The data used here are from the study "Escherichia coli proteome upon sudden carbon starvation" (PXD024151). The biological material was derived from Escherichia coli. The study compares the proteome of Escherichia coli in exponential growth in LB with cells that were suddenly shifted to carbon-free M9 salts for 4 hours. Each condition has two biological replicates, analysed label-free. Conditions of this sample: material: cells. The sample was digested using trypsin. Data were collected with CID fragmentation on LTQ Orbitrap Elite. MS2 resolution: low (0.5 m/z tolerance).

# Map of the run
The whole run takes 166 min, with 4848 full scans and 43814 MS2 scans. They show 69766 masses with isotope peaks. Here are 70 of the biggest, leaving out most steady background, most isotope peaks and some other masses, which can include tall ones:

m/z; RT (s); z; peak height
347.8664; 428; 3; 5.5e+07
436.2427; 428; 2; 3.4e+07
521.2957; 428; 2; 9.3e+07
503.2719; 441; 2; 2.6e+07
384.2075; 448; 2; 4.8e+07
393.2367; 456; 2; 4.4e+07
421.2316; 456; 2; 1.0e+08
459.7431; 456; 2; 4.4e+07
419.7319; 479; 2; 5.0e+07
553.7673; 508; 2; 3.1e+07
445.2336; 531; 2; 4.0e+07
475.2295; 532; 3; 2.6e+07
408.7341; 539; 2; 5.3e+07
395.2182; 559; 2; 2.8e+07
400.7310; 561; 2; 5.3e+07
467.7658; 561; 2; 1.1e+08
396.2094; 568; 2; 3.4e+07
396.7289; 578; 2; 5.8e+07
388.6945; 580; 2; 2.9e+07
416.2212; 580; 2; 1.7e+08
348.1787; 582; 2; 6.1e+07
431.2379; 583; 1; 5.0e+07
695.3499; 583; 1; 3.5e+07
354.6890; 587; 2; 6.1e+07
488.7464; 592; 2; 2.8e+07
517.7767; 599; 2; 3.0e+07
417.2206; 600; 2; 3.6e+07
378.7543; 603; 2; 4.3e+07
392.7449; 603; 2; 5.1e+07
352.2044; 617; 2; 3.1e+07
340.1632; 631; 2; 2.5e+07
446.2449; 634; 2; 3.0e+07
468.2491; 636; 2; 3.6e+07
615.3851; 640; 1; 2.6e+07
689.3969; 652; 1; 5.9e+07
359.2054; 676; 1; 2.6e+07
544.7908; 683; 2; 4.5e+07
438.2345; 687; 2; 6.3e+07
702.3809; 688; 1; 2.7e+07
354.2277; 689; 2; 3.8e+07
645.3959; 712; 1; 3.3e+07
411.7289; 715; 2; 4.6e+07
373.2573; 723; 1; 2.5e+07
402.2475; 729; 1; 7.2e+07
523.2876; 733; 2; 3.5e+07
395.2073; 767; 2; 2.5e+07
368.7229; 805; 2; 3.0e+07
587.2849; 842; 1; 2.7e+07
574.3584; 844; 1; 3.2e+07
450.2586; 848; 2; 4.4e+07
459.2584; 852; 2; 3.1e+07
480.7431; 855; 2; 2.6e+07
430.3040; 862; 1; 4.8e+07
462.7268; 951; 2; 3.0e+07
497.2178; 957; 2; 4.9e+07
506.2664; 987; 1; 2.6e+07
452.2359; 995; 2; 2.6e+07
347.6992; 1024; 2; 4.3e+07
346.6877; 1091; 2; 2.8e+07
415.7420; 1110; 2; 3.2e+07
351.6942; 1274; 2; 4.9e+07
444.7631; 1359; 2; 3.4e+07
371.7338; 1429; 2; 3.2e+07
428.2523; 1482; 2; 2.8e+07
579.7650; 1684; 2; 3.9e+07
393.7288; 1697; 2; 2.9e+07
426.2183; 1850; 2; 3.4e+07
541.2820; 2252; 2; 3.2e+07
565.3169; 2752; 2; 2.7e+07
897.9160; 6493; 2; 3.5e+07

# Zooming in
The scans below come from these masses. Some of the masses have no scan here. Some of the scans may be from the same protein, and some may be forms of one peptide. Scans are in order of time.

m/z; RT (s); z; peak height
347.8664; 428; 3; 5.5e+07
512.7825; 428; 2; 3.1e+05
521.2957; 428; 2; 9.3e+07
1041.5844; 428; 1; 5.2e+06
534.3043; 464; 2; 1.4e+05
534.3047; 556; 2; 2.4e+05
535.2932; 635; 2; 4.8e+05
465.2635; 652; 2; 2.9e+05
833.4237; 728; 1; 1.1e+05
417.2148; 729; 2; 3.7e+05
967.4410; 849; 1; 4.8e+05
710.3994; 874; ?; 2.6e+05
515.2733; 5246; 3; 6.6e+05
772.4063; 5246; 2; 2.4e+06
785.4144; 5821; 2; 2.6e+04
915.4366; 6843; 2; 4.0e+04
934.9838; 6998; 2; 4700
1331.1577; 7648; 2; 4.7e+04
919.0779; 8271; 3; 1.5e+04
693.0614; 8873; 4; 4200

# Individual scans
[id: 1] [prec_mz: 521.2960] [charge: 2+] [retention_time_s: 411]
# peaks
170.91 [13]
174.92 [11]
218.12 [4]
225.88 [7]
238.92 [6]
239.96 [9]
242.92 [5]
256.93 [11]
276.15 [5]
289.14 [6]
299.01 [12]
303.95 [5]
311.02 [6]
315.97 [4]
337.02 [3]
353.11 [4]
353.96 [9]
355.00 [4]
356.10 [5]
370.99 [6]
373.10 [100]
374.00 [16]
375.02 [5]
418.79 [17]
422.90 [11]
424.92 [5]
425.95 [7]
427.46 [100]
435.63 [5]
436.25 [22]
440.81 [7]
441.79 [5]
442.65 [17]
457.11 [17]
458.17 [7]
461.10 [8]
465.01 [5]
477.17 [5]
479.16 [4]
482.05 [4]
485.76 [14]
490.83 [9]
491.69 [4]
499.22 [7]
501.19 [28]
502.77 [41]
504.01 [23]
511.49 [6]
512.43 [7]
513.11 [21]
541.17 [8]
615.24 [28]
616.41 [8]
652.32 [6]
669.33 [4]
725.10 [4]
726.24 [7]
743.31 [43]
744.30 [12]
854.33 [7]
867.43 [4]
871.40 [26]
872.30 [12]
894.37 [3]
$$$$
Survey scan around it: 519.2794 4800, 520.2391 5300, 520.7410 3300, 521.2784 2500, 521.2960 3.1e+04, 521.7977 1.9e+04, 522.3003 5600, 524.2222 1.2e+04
Fragment matches: b2 = 170.91, y1 = 174.92, y2 = 276.15, b3 = 299.01, y3-NH3 = 356.10, y3 = 373.10, y3 13C = 374.00, y7++ = 436.25, y8++ = 485.76, y4 = 501.19, b5 = 541.17, y5 = 615.24, y5 13C = 616.41, b6-NH3 = 652.32, b6 = 669.33, y6-NH3 = 726.24, y6 = 743.31, y6 13C = 744.30, y7-NH3 = 854.33, b8 = 867.43, y7 = 871.40, y7 13C = 872.30
Best hit: AVQQNKPTR
Estimated confidence: confident
From: Large ribosomal subunit protein bL32 (rpmF, P0A7N5)

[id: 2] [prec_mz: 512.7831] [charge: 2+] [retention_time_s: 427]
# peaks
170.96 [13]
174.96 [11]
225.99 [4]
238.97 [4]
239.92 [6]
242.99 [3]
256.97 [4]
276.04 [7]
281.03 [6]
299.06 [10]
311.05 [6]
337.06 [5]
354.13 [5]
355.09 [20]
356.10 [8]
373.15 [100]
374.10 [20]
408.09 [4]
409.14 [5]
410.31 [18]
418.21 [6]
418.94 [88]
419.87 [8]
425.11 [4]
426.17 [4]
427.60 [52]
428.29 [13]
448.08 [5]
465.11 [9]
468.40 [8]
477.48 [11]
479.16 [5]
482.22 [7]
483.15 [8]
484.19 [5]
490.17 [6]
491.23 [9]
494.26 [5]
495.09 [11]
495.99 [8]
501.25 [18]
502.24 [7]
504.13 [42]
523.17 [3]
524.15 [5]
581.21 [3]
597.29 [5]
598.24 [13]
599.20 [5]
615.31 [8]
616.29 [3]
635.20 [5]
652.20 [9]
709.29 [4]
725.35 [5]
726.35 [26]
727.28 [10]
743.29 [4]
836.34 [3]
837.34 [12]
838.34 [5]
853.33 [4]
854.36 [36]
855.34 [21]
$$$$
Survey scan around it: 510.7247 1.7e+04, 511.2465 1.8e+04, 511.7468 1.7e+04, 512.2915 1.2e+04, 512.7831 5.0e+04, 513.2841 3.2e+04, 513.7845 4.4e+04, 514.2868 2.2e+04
Fragment matches: none made
Best hit: unassigned

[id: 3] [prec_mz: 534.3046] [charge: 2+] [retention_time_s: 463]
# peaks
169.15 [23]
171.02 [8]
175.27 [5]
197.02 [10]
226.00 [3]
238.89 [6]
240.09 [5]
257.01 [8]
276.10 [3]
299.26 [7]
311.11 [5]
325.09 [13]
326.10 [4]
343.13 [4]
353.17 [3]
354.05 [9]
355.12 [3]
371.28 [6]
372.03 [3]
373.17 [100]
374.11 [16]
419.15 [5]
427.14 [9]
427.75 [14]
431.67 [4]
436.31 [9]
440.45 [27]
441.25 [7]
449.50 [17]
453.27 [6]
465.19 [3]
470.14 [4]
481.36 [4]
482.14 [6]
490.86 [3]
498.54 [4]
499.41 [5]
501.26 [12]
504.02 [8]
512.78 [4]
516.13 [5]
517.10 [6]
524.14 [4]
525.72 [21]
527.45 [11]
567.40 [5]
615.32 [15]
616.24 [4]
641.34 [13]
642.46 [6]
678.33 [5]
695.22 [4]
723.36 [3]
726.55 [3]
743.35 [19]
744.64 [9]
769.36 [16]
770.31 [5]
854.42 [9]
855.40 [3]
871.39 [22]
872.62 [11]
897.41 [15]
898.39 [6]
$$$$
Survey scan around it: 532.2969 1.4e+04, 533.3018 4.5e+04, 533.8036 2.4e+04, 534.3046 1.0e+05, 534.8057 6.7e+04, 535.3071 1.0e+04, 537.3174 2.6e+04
Fragment matches: none made
Best hit: no confident match

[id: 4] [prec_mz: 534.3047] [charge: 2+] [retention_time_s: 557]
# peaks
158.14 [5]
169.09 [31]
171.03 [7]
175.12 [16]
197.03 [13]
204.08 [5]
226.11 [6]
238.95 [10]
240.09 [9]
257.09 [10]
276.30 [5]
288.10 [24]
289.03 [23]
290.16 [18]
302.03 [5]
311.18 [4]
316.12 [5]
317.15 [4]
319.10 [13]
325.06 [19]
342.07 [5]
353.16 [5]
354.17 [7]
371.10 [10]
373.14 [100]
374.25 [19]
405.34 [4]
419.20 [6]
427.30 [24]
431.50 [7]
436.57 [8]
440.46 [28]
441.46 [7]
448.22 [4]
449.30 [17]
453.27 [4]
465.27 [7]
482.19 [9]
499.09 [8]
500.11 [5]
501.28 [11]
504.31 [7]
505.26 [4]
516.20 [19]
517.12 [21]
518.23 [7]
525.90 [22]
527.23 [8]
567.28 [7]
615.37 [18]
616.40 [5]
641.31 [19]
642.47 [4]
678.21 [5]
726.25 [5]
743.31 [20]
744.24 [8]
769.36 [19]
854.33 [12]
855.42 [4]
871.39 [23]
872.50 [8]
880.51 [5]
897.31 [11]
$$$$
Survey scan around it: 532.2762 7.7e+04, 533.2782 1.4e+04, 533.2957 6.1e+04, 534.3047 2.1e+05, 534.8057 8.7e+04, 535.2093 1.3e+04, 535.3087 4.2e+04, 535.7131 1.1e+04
Fragment matches: none made
Best hit: unidentified

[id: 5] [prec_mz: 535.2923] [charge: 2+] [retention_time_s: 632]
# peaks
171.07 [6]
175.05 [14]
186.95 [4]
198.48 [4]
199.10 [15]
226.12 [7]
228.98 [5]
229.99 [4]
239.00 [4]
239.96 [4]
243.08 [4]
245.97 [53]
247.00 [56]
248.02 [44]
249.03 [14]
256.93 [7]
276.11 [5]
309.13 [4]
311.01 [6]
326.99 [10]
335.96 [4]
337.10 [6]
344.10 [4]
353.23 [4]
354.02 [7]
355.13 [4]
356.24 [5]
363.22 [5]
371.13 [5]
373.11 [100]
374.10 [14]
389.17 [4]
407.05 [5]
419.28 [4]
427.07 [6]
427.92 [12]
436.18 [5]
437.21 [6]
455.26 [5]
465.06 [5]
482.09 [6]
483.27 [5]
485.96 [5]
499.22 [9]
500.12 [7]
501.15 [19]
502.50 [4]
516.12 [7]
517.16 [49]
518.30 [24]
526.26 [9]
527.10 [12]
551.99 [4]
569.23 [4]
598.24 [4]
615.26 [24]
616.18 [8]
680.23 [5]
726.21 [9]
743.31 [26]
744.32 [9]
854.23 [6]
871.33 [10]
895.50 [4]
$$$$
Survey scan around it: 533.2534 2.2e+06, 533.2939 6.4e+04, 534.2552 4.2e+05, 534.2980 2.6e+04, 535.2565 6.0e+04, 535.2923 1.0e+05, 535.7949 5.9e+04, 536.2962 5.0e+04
Compared with scan 1, this peptide measures about 27.99 Da heavier. Shared peaks include scan 1's y1, y2, y3, y4, y5, y6, y7 and y7++. Moved by the same mass: scan 1's b2 to 199.10, b3 to 326.99, b5 to 569.23, b8 to 895.50.
Fragment matches: a2 = 171.07, y1 = 175.05, b2 = 199.10, y2 = 276.11, b3-H2O = 309.13, b3 = 326.99, y3 = 373.11, y3 13C = 374.10, y7++ = 436.18, b4-H2O = 437.21, b4 = 455.26, y4 = 501.15, prec-H2O++ = 526.26, b5 = 569.23, y5-NH3 = 598.24, y5 = 615.26, y5 13C = 616.18, b6-NH3 = 680.23, y6-NH3 = 726.21, y6 = 743.31, y6 13C = 744.32, y7 = 871.33, b8 = 895.50
Best hit: [+27.9949]-AVQQNKPTR
Estimated confidence: probable
From: Large ribosomal subunit protein bL32 (rpmF, P0A7N5)

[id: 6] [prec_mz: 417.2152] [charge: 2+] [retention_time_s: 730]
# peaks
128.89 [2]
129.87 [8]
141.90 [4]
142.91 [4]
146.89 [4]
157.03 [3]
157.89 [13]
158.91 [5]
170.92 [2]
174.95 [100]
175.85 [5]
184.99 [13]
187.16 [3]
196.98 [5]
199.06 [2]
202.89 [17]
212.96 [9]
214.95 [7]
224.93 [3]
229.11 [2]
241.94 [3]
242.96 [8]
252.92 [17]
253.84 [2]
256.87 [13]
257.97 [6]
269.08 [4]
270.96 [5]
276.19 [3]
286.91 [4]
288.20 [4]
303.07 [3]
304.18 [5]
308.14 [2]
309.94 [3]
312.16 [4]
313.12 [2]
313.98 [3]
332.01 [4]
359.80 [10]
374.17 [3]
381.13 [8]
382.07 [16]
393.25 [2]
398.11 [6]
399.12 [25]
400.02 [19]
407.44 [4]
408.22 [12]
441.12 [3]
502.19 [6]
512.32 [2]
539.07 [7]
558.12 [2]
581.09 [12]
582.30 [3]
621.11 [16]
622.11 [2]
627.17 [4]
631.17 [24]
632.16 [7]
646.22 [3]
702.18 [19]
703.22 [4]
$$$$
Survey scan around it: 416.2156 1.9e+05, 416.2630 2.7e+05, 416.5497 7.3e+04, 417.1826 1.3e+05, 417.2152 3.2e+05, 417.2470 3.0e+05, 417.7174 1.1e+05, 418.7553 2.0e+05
Fragment matches: y1 = 146.89, a2 = 174.95, b2-H2O = 184.99, b2 = 202.89, y3 = 303.07, b3-H2O = 313.98, b3 = 332.01, y4 = 374.17, prec-H2O++ = 408.22, y5 = 502.19, y6 = 631.17, y6 13C = 632.16, y7 = 702.18, y7 13C = 703.22
Best hit: MAEQAGVK
Estimated confidence: confident
From: D-amino acid dehydrogenase (dadA, P0A6J7)

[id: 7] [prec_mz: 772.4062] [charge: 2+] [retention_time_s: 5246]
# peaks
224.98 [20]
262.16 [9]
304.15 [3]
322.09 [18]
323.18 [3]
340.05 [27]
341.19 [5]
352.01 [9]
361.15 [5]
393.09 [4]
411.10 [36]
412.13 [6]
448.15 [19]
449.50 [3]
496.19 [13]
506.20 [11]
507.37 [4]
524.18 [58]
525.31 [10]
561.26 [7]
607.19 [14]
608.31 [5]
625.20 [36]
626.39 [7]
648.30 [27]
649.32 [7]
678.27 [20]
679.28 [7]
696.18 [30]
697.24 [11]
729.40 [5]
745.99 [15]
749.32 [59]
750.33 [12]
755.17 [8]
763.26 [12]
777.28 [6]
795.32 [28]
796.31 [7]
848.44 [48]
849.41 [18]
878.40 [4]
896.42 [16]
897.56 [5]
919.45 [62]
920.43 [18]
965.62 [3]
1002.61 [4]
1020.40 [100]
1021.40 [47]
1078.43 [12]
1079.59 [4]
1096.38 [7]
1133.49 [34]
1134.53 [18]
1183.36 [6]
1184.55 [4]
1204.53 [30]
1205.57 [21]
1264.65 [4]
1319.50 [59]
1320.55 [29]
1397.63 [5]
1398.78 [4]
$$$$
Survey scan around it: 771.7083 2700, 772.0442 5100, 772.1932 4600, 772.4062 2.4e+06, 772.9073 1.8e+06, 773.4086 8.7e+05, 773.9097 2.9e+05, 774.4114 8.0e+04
Fragment matches: b2 = 224.98, y2 = 262.16, b3-H2O = 322.09, b3 = 340.05, y3 = 361.15, b4-H2O = 393.09, b4 = 411.10, b4 13C = 412.13, y4 = 448.15, a5 = 496.19, b5-H2O = 506.20, b5-H2O 13C = 507.37, b5 = 524.18, b5 13C = 525.31, y5 = 561.26, b6-H2O = 607.19, b6-H2O 13C = 608.31, b6 = 625.20, b6 13C = 626.39, y6 = 648.30, y6 13C = 649.32, b7-H2O = 678.27, b7-H2O 13C = 679.28, b7 = 696.18, b7 13C = 697.24, y7 = 749.32, y7 13C = 750.33, prec-H2O++ = 763.26, b8-H2O = 777.28, b8 = 795.32, b8 13C = 796.31, y8 = 848.44, y8 13C = 849.41, b9-H2O = 878.40, b9 = 896.42, b9 13C = 897.56, y9 = 919.45, y9 13C = 920.43, y10-H2O = 1002.61, y10 = 1020.40, y10 13C = 1021.40, b11-H2O = 1078.43, b11-H2O 13C = 1079.59, b11 = 1096.38, y11 = 1133.49, y11 13C = 1134.53, y12 = 1204.53, y12 13C = 1205.57, b13-H2O = 1264.65, y13 = 1319.50, y13 13C = 1320.55, b14 = 1397.63, b14 13C = 1398.78
Best hit: SHDALTAVTSLSVDK
Estimated confidence: confident
From: Large ribosomal subunit protein bL32 (rpmF, P0A7N5)

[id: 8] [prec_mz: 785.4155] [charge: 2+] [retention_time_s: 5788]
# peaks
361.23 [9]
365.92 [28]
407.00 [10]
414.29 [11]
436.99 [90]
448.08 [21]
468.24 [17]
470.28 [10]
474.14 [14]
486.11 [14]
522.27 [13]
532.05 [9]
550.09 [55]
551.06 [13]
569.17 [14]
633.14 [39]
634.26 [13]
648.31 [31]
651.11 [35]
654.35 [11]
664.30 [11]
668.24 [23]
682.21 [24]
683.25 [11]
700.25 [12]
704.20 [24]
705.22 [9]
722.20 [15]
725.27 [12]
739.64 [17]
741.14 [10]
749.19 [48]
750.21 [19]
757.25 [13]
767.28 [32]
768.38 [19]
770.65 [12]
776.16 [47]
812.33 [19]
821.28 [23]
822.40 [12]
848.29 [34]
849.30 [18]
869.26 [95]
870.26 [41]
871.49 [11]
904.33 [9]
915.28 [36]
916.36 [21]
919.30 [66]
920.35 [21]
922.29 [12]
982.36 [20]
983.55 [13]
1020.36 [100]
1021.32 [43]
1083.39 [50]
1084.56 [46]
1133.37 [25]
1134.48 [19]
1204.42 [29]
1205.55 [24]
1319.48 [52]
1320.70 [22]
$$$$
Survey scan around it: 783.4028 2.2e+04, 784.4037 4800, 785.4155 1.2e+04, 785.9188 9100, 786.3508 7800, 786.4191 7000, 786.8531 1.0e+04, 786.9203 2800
Relative to scan 7, this peptide measures about 26.02 Da heavier. Shared peaks include scan 7's y6, y7, y8, y9, y10, y11, y12 and y13. Moved by the same mass: that scan's b3 to 365.92, b4 to 436.99, b5 to 550.09, b6 to 651.11, b7 to 722.20.
Fragment matches: b3 = 365.92, b4 = 436.99, y4 = 448.08, b5-H2O = 532.05, b5 = 550.09, b5 13C = 551.06, b6-H2O = 633.14, b6-H2O 13C = 634.26, y6 = 648.31, b6 = 651.11, b7-H2O = 704.20, b7-H2O 13C = 705.22, b7 = 722.20, y7 = 749.19, y7 13C = 750.21, prec-H2O++ = 776.16, b8 = 821.28, b8 13C = 822.40, y8 = 848.29, y8 13C = 849.30, b9-H2O = 904.33, y9 = 919.30, y9 13C = 920.35, b9 = 922.29, y10 = 1020.36, y10 13C = 1021.32, y11 = 1133.37, y11 13C = 1134.48, y12 = 1204.42, y12 13C = 1205.55, y13 = 1319.48
Best hit: [+26.0157]-SHDALTAVTSLSVDK
Estimated confidence: probable
From: Large ribosomal subunit protein bL32 (rpmF, P0A7N5)

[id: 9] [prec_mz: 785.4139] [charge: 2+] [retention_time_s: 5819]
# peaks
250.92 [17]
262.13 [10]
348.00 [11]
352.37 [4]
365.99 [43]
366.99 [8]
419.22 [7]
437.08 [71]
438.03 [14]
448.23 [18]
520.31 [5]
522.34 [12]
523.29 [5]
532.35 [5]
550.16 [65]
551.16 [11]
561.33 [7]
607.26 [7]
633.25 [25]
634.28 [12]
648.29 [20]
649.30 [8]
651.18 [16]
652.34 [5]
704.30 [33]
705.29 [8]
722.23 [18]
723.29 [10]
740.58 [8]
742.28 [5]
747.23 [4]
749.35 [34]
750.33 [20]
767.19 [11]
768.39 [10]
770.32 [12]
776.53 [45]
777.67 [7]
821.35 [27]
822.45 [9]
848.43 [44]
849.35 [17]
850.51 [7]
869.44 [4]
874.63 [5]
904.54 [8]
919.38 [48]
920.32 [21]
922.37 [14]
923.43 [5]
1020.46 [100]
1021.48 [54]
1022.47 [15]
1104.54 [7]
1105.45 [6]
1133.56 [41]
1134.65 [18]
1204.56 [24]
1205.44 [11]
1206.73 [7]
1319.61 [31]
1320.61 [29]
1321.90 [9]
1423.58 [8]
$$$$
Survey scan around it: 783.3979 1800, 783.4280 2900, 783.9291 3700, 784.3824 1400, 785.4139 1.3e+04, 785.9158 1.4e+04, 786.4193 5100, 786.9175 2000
Same precursor as scan 8. Recurring here: scan 8's y6, y7, y8, y9, y10, y11, y12 and y13.
Fragment matches: b2 = 250.92, y2 = 262.13, b3-H2O = 348.00, b3 = 365.99, b3 13C = 366.99, b4-H2O = 419.22, b4 = 437.08, b4 13C = 438.03, y4 = 448.23, b5-H2O = 532.35, b5 = 550.16, b5 13C = 551.16, y5 = 561.33, b6-H2O = 633.25, b6-H2O 13C = 634.28, y6 = 648.29, y6 13C = 649.30, b6 = 651.18, b6 13C = 652.34, b7-H2O = 704.30, b7-H2O 13C = 705.29, b7 = 722.23, b7 13C = 723.29, y7 = 749.35, y7 13C = 750.33, prec-H2O++ = 776.53, b8 = 821.35, b8 13C = 822.45, y8 = 848.43, y8 13C = 849.35, y9 = 919.38, y9 13C = 920.32, b9 = 922.37, b9 13C = 923.43, y10 = 1020.46, y10 13C = 1021.48, b11-H2O = 1104.54, y11 = 1133.56, y11 13C = 1134.65, y12 = 1204.56, y12 13C = 1205.44, y13 = 1319.61, y13 13C = 1320.61, b14 = 1423.58
Best hit: [+26.0157]-SHDALTAVTSLSVDK
Estimated confidence: likely
From: Large ribosomal subunit protein bL32 (rpmF, P0A7N5), if the peptide is right

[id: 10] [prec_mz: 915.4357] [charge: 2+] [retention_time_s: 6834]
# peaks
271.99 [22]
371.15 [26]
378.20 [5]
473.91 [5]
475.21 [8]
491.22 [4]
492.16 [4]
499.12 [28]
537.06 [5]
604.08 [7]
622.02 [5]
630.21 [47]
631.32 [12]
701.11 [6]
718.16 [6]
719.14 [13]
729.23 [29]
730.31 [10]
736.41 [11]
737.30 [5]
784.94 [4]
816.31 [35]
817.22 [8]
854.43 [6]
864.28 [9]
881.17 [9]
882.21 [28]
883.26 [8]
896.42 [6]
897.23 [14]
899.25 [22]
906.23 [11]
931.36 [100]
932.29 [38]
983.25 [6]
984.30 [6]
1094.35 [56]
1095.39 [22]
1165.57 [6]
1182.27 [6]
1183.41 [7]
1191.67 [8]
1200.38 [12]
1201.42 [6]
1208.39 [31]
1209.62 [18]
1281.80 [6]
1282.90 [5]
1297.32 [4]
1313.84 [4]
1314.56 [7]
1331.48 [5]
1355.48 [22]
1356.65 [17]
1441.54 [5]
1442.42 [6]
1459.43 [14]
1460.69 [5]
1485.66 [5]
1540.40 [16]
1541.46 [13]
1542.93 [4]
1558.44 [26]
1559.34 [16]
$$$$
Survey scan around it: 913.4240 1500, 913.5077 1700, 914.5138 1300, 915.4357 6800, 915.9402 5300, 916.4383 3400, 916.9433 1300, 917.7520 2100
Fragment matches: none made
Best hit: not identified

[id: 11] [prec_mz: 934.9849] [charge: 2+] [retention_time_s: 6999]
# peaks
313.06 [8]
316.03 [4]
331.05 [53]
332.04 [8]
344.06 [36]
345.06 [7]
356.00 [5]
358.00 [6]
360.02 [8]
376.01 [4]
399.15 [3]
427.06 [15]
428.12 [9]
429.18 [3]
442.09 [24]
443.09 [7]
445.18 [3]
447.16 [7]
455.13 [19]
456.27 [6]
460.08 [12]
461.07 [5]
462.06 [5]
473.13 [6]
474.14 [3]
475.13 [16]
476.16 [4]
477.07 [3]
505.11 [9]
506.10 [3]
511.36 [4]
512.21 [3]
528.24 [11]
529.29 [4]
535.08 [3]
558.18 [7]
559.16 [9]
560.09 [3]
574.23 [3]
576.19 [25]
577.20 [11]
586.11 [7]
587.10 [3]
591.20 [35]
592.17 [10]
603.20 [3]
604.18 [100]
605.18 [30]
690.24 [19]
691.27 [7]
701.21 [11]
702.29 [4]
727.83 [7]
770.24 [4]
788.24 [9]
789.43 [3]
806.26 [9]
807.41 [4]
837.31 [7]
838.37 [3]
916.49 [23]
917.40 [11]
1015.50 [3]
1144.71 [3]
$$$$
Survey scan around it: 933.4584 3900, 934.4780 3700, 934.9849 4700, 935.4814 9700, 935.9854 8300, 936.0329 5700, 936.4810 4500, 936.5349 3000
Fragment matches: y4 = 460.08, y5 = 574.23, b5-H2O = 591.20, b5-H2O 13C = 592.17, b6-H2O = 690.24, b6-H2O 13C = 691.27
Best hit: LDWPPVSSVNISNPTSR
Estimated confidence: likely
From: Glycosyl hydrolase DigH (digH, P64427), if the peptide is right

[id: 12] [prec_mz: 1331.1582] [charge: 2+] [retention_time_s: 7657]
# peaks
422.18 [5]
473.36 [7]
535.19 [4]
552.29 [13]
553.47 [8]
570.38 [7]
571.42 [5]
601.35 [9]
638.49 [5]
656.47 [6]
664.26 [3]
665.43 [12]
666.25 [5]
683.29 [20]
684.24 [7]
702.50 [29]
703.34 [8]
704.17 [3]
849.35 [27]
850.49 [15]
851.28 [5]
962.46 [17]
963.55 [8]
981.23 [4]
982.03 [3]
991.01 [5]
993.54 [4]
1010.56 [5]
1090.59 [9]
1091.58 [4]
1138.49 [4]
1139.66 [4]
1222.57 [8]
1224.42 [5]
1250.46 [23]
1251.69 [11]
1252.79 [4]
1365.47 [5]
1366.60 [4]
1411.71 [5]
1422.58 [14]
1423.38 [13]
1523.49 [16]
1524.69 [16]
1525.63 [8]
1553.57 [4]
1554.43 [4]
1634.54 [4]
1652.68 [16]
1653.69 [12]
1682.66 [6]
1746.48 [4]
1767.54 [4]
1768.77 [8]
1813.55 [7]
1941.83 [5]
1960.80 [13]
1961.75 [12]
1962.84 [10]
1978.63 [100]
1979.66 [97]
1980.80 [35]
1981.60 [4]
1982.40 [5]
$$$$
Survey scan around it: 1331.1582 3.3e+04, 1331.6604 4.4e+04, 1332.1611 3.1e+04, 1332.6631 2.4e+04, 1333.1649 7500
Fragment matches: y4 = 473.36, b6-H2O = 552.29, b6 = 570.38, y5 = 601.35, b7-H2O = 665.43, b7 = 683.29, y6 = 702.50, y6 13C = 703.34, y7 = 849.35, y7 13C = 850.49, y8 = 962.46, y8 13C = 963.55, y9 = 1090.59, y9 13C = 1091.58, b11 = 1138.49, b11 13C = 1139.66, b12-NH3 = 1222.57, y10 = 1250.46, y11 = 1365.47, y11 13C = 1366.60, b14 = 1411.71, y12 = 1422.58, y12 13C = 1423.38, y13 = 1523.49, y13 13C = 1524.69, b15-H2O = 1553.57, y14-H2O = 1634.54, y14 = 1652.68, y14 13C = 1653.69, b16-NH3 = 1682.66, y15 = 1767.54, b18-H2O = 1941.83, y17-H2O = 1960.80, y17-H2O 13C = 1961.75, y17 = 1978.63, y17 13C = 1979.66
Best hit: LTGGLQLPNDETGDC[+57.0215]QLFTQNLAR
Estimated confidence: confident
From: D-amino acid dehydrogenase (dadA, P0A6J7)

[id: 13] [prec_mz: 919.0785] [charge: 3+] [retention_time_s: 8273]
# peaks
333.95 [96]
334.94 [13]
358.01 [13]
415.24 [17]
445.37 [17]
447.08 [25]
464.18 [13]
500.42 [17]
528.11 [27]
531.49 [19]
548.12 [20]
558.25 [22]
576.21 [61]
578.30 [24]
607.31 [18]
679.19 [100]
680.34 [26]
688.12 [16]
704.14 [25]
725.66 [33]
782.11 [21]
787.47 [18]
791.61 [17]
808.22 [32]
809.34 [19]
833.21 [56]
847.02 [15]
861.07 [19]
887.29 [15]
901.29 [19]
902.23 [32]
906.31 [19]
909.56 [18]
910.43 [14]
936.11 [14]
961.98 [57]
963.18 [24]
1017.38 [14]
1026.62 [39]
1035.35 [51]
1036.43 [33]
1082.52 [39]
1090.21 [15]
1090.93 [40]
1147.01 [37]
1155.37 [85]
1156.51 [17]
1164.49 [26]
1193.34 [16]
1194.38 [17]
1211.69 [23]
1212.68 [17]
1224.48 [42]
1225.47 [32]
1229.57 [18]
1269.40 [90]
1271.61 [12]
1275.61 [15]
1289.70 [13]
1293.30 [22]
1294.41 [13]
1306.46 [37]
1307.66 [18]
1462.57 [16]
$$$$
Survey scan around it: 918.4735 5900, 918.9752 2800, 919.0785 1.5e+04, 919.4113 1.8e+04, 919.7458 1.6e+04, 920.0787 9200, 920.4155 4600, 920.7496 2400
Fragment matches: b3 = 333.95, b4 = 447.08, y4 = 464.18, a5 = 548.12, b5 = 576.21, y5 = 578.30, y15+++ = 607.31, y6 = 679.19, y6 13C = 680.34, b6 = 704.14, y12++ = 725.66, y13++ = 782.11, y7 = 808.22, y7 13C = 809.34, b7 = 833.21, b14++ = 861.07, y15-H2O++ = 901.29, b8 = 936.11, y16++ = 961.98, y9-H2O or y17-H2O++ = 1017.38, y17++ = 1026.62, y9 = 1035.35, y9 13C = 1036.43, y18++ = 1090.93, y19++ = 1155.37, y10 = 1164.49, b10 = 1193.34, y20++ = 1211.69, y21++ = 1269.40, b11 = 1306.46, b11 13C = 1307.66, b12 = 1462.57
Best hit: SMDLEQECEQLREELNETNSETK
Estimated confidence: confident
From: DNA-directed RNA polymerase subunit beta' (rpoC, P0A8T8)

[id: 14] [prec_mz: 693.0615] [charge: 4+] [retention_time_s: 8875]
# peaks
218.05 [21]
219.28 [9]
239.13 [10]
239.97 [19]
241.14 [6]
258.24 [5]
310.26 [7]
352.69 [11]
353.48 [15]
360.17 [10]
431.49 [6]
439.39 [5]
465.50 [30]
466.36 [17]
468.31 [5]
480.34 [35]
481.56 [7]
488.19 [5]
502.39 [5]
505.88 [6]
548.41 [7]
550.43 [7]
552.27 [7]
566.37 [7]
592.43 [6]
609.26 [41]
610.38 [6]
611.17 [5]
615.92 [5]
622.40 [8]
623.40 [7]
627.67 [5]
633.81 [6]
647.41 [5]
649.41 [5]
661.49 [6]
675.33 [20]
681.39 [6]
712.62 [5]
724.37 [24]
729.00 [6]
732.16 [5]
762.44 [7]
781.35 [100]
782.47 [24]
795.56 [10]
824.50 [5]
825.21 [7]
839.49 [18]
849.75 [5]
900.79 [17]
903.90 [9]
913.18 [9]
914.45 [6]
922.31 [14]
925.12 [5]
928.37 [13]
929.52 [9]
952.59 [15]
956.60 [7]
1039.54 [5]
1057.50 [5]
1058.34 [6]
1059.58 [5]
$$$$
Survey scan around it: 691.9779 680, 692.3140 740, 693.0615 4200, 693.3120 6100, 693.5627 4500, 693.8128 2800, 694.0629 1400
Fragment matches: y2 = 218.05, b2-H2O = 239.13, y4 = 480.34, b5-H2O = 566.37, y5 = 609.26, y5 13C = 610.38, b11++ = 681.39, y6 = 724.37, y13++ = 762.44, y7 = 781.35, y7 13C = 782.47, b7-H2O = 824.50, y15++ = 900.79, y8 = 928.37, y8 13C = 929.52
Best hit: QQILTEEQYLDALEEFGDEFDAK plus a calcium ion in place of two protons (+37.947 Da), site not determined
Estimated confidence: possible
From: DNA-directed RNA polymerase subunit beta' (rpoC, P0A8T8), if the peptide is right

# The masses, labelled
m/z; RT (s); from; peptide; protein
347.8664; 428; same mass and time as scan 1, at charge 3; AVQQNKPTR; rpmF
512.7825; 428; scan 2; unassigned; -
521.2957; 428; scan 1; AVQQNKPTR; rpmF
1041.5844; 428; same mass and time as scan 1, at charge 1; AVQQNKPTR; rpmF
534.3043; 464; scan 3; unassigned; -
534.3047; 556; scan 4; unassigned; -
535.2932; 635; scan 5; [+27.9949]-AVQQNKPTR; rpmF
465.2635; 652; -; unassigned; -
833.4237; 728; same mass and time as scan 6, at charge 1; MAEQAGVK; dadA
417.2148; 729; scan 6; MAEQAGVK; dadA
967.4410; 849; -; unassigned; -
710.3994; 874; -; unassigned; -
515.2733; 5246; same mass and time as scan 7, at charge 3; SHDALTAVTSLSVDK; rpmF
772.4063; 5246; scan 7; SHDALTAVTSLSVDK; rpmF
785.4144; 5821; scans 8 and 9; [+26.0157]-SHDALTAVTSLSVDK; rpmF
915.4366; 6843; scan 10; unassigned; -
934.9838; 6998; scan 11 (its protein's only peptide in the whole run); LDWPPVSSVNISNPTSR (uncertain); digH, if the peptide is right (rests on one peptide)
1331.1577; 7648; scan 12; LTGGLQLPNDETGDC[+57.0215]QLFTQNLAR; dadA
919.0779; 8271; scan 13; SMDLEQECEQLREELNETNSETK; rpoC
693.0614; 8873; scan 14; QQILTEEQYLDALEEFGDEFDAK + a calcium ion in place of two protons (+37.947 Da) (site open) (only a guess); rpoC, if the peptide is right

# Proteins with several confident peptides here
- Scans 1, 5, 7 and 8: 2 peptides of Large ribosomal subunit protein bL32 (rpmF, P0A7N5). These scans cover residues 2-10 and 18-32 of its 57 residues. Scan 9 may belong here too.
- Scans 6 and 12: 2 peptides of D-amino acid dehydrogenase (dadA, P0A6J7). These scans cover residues 186-217 of its 432 residues.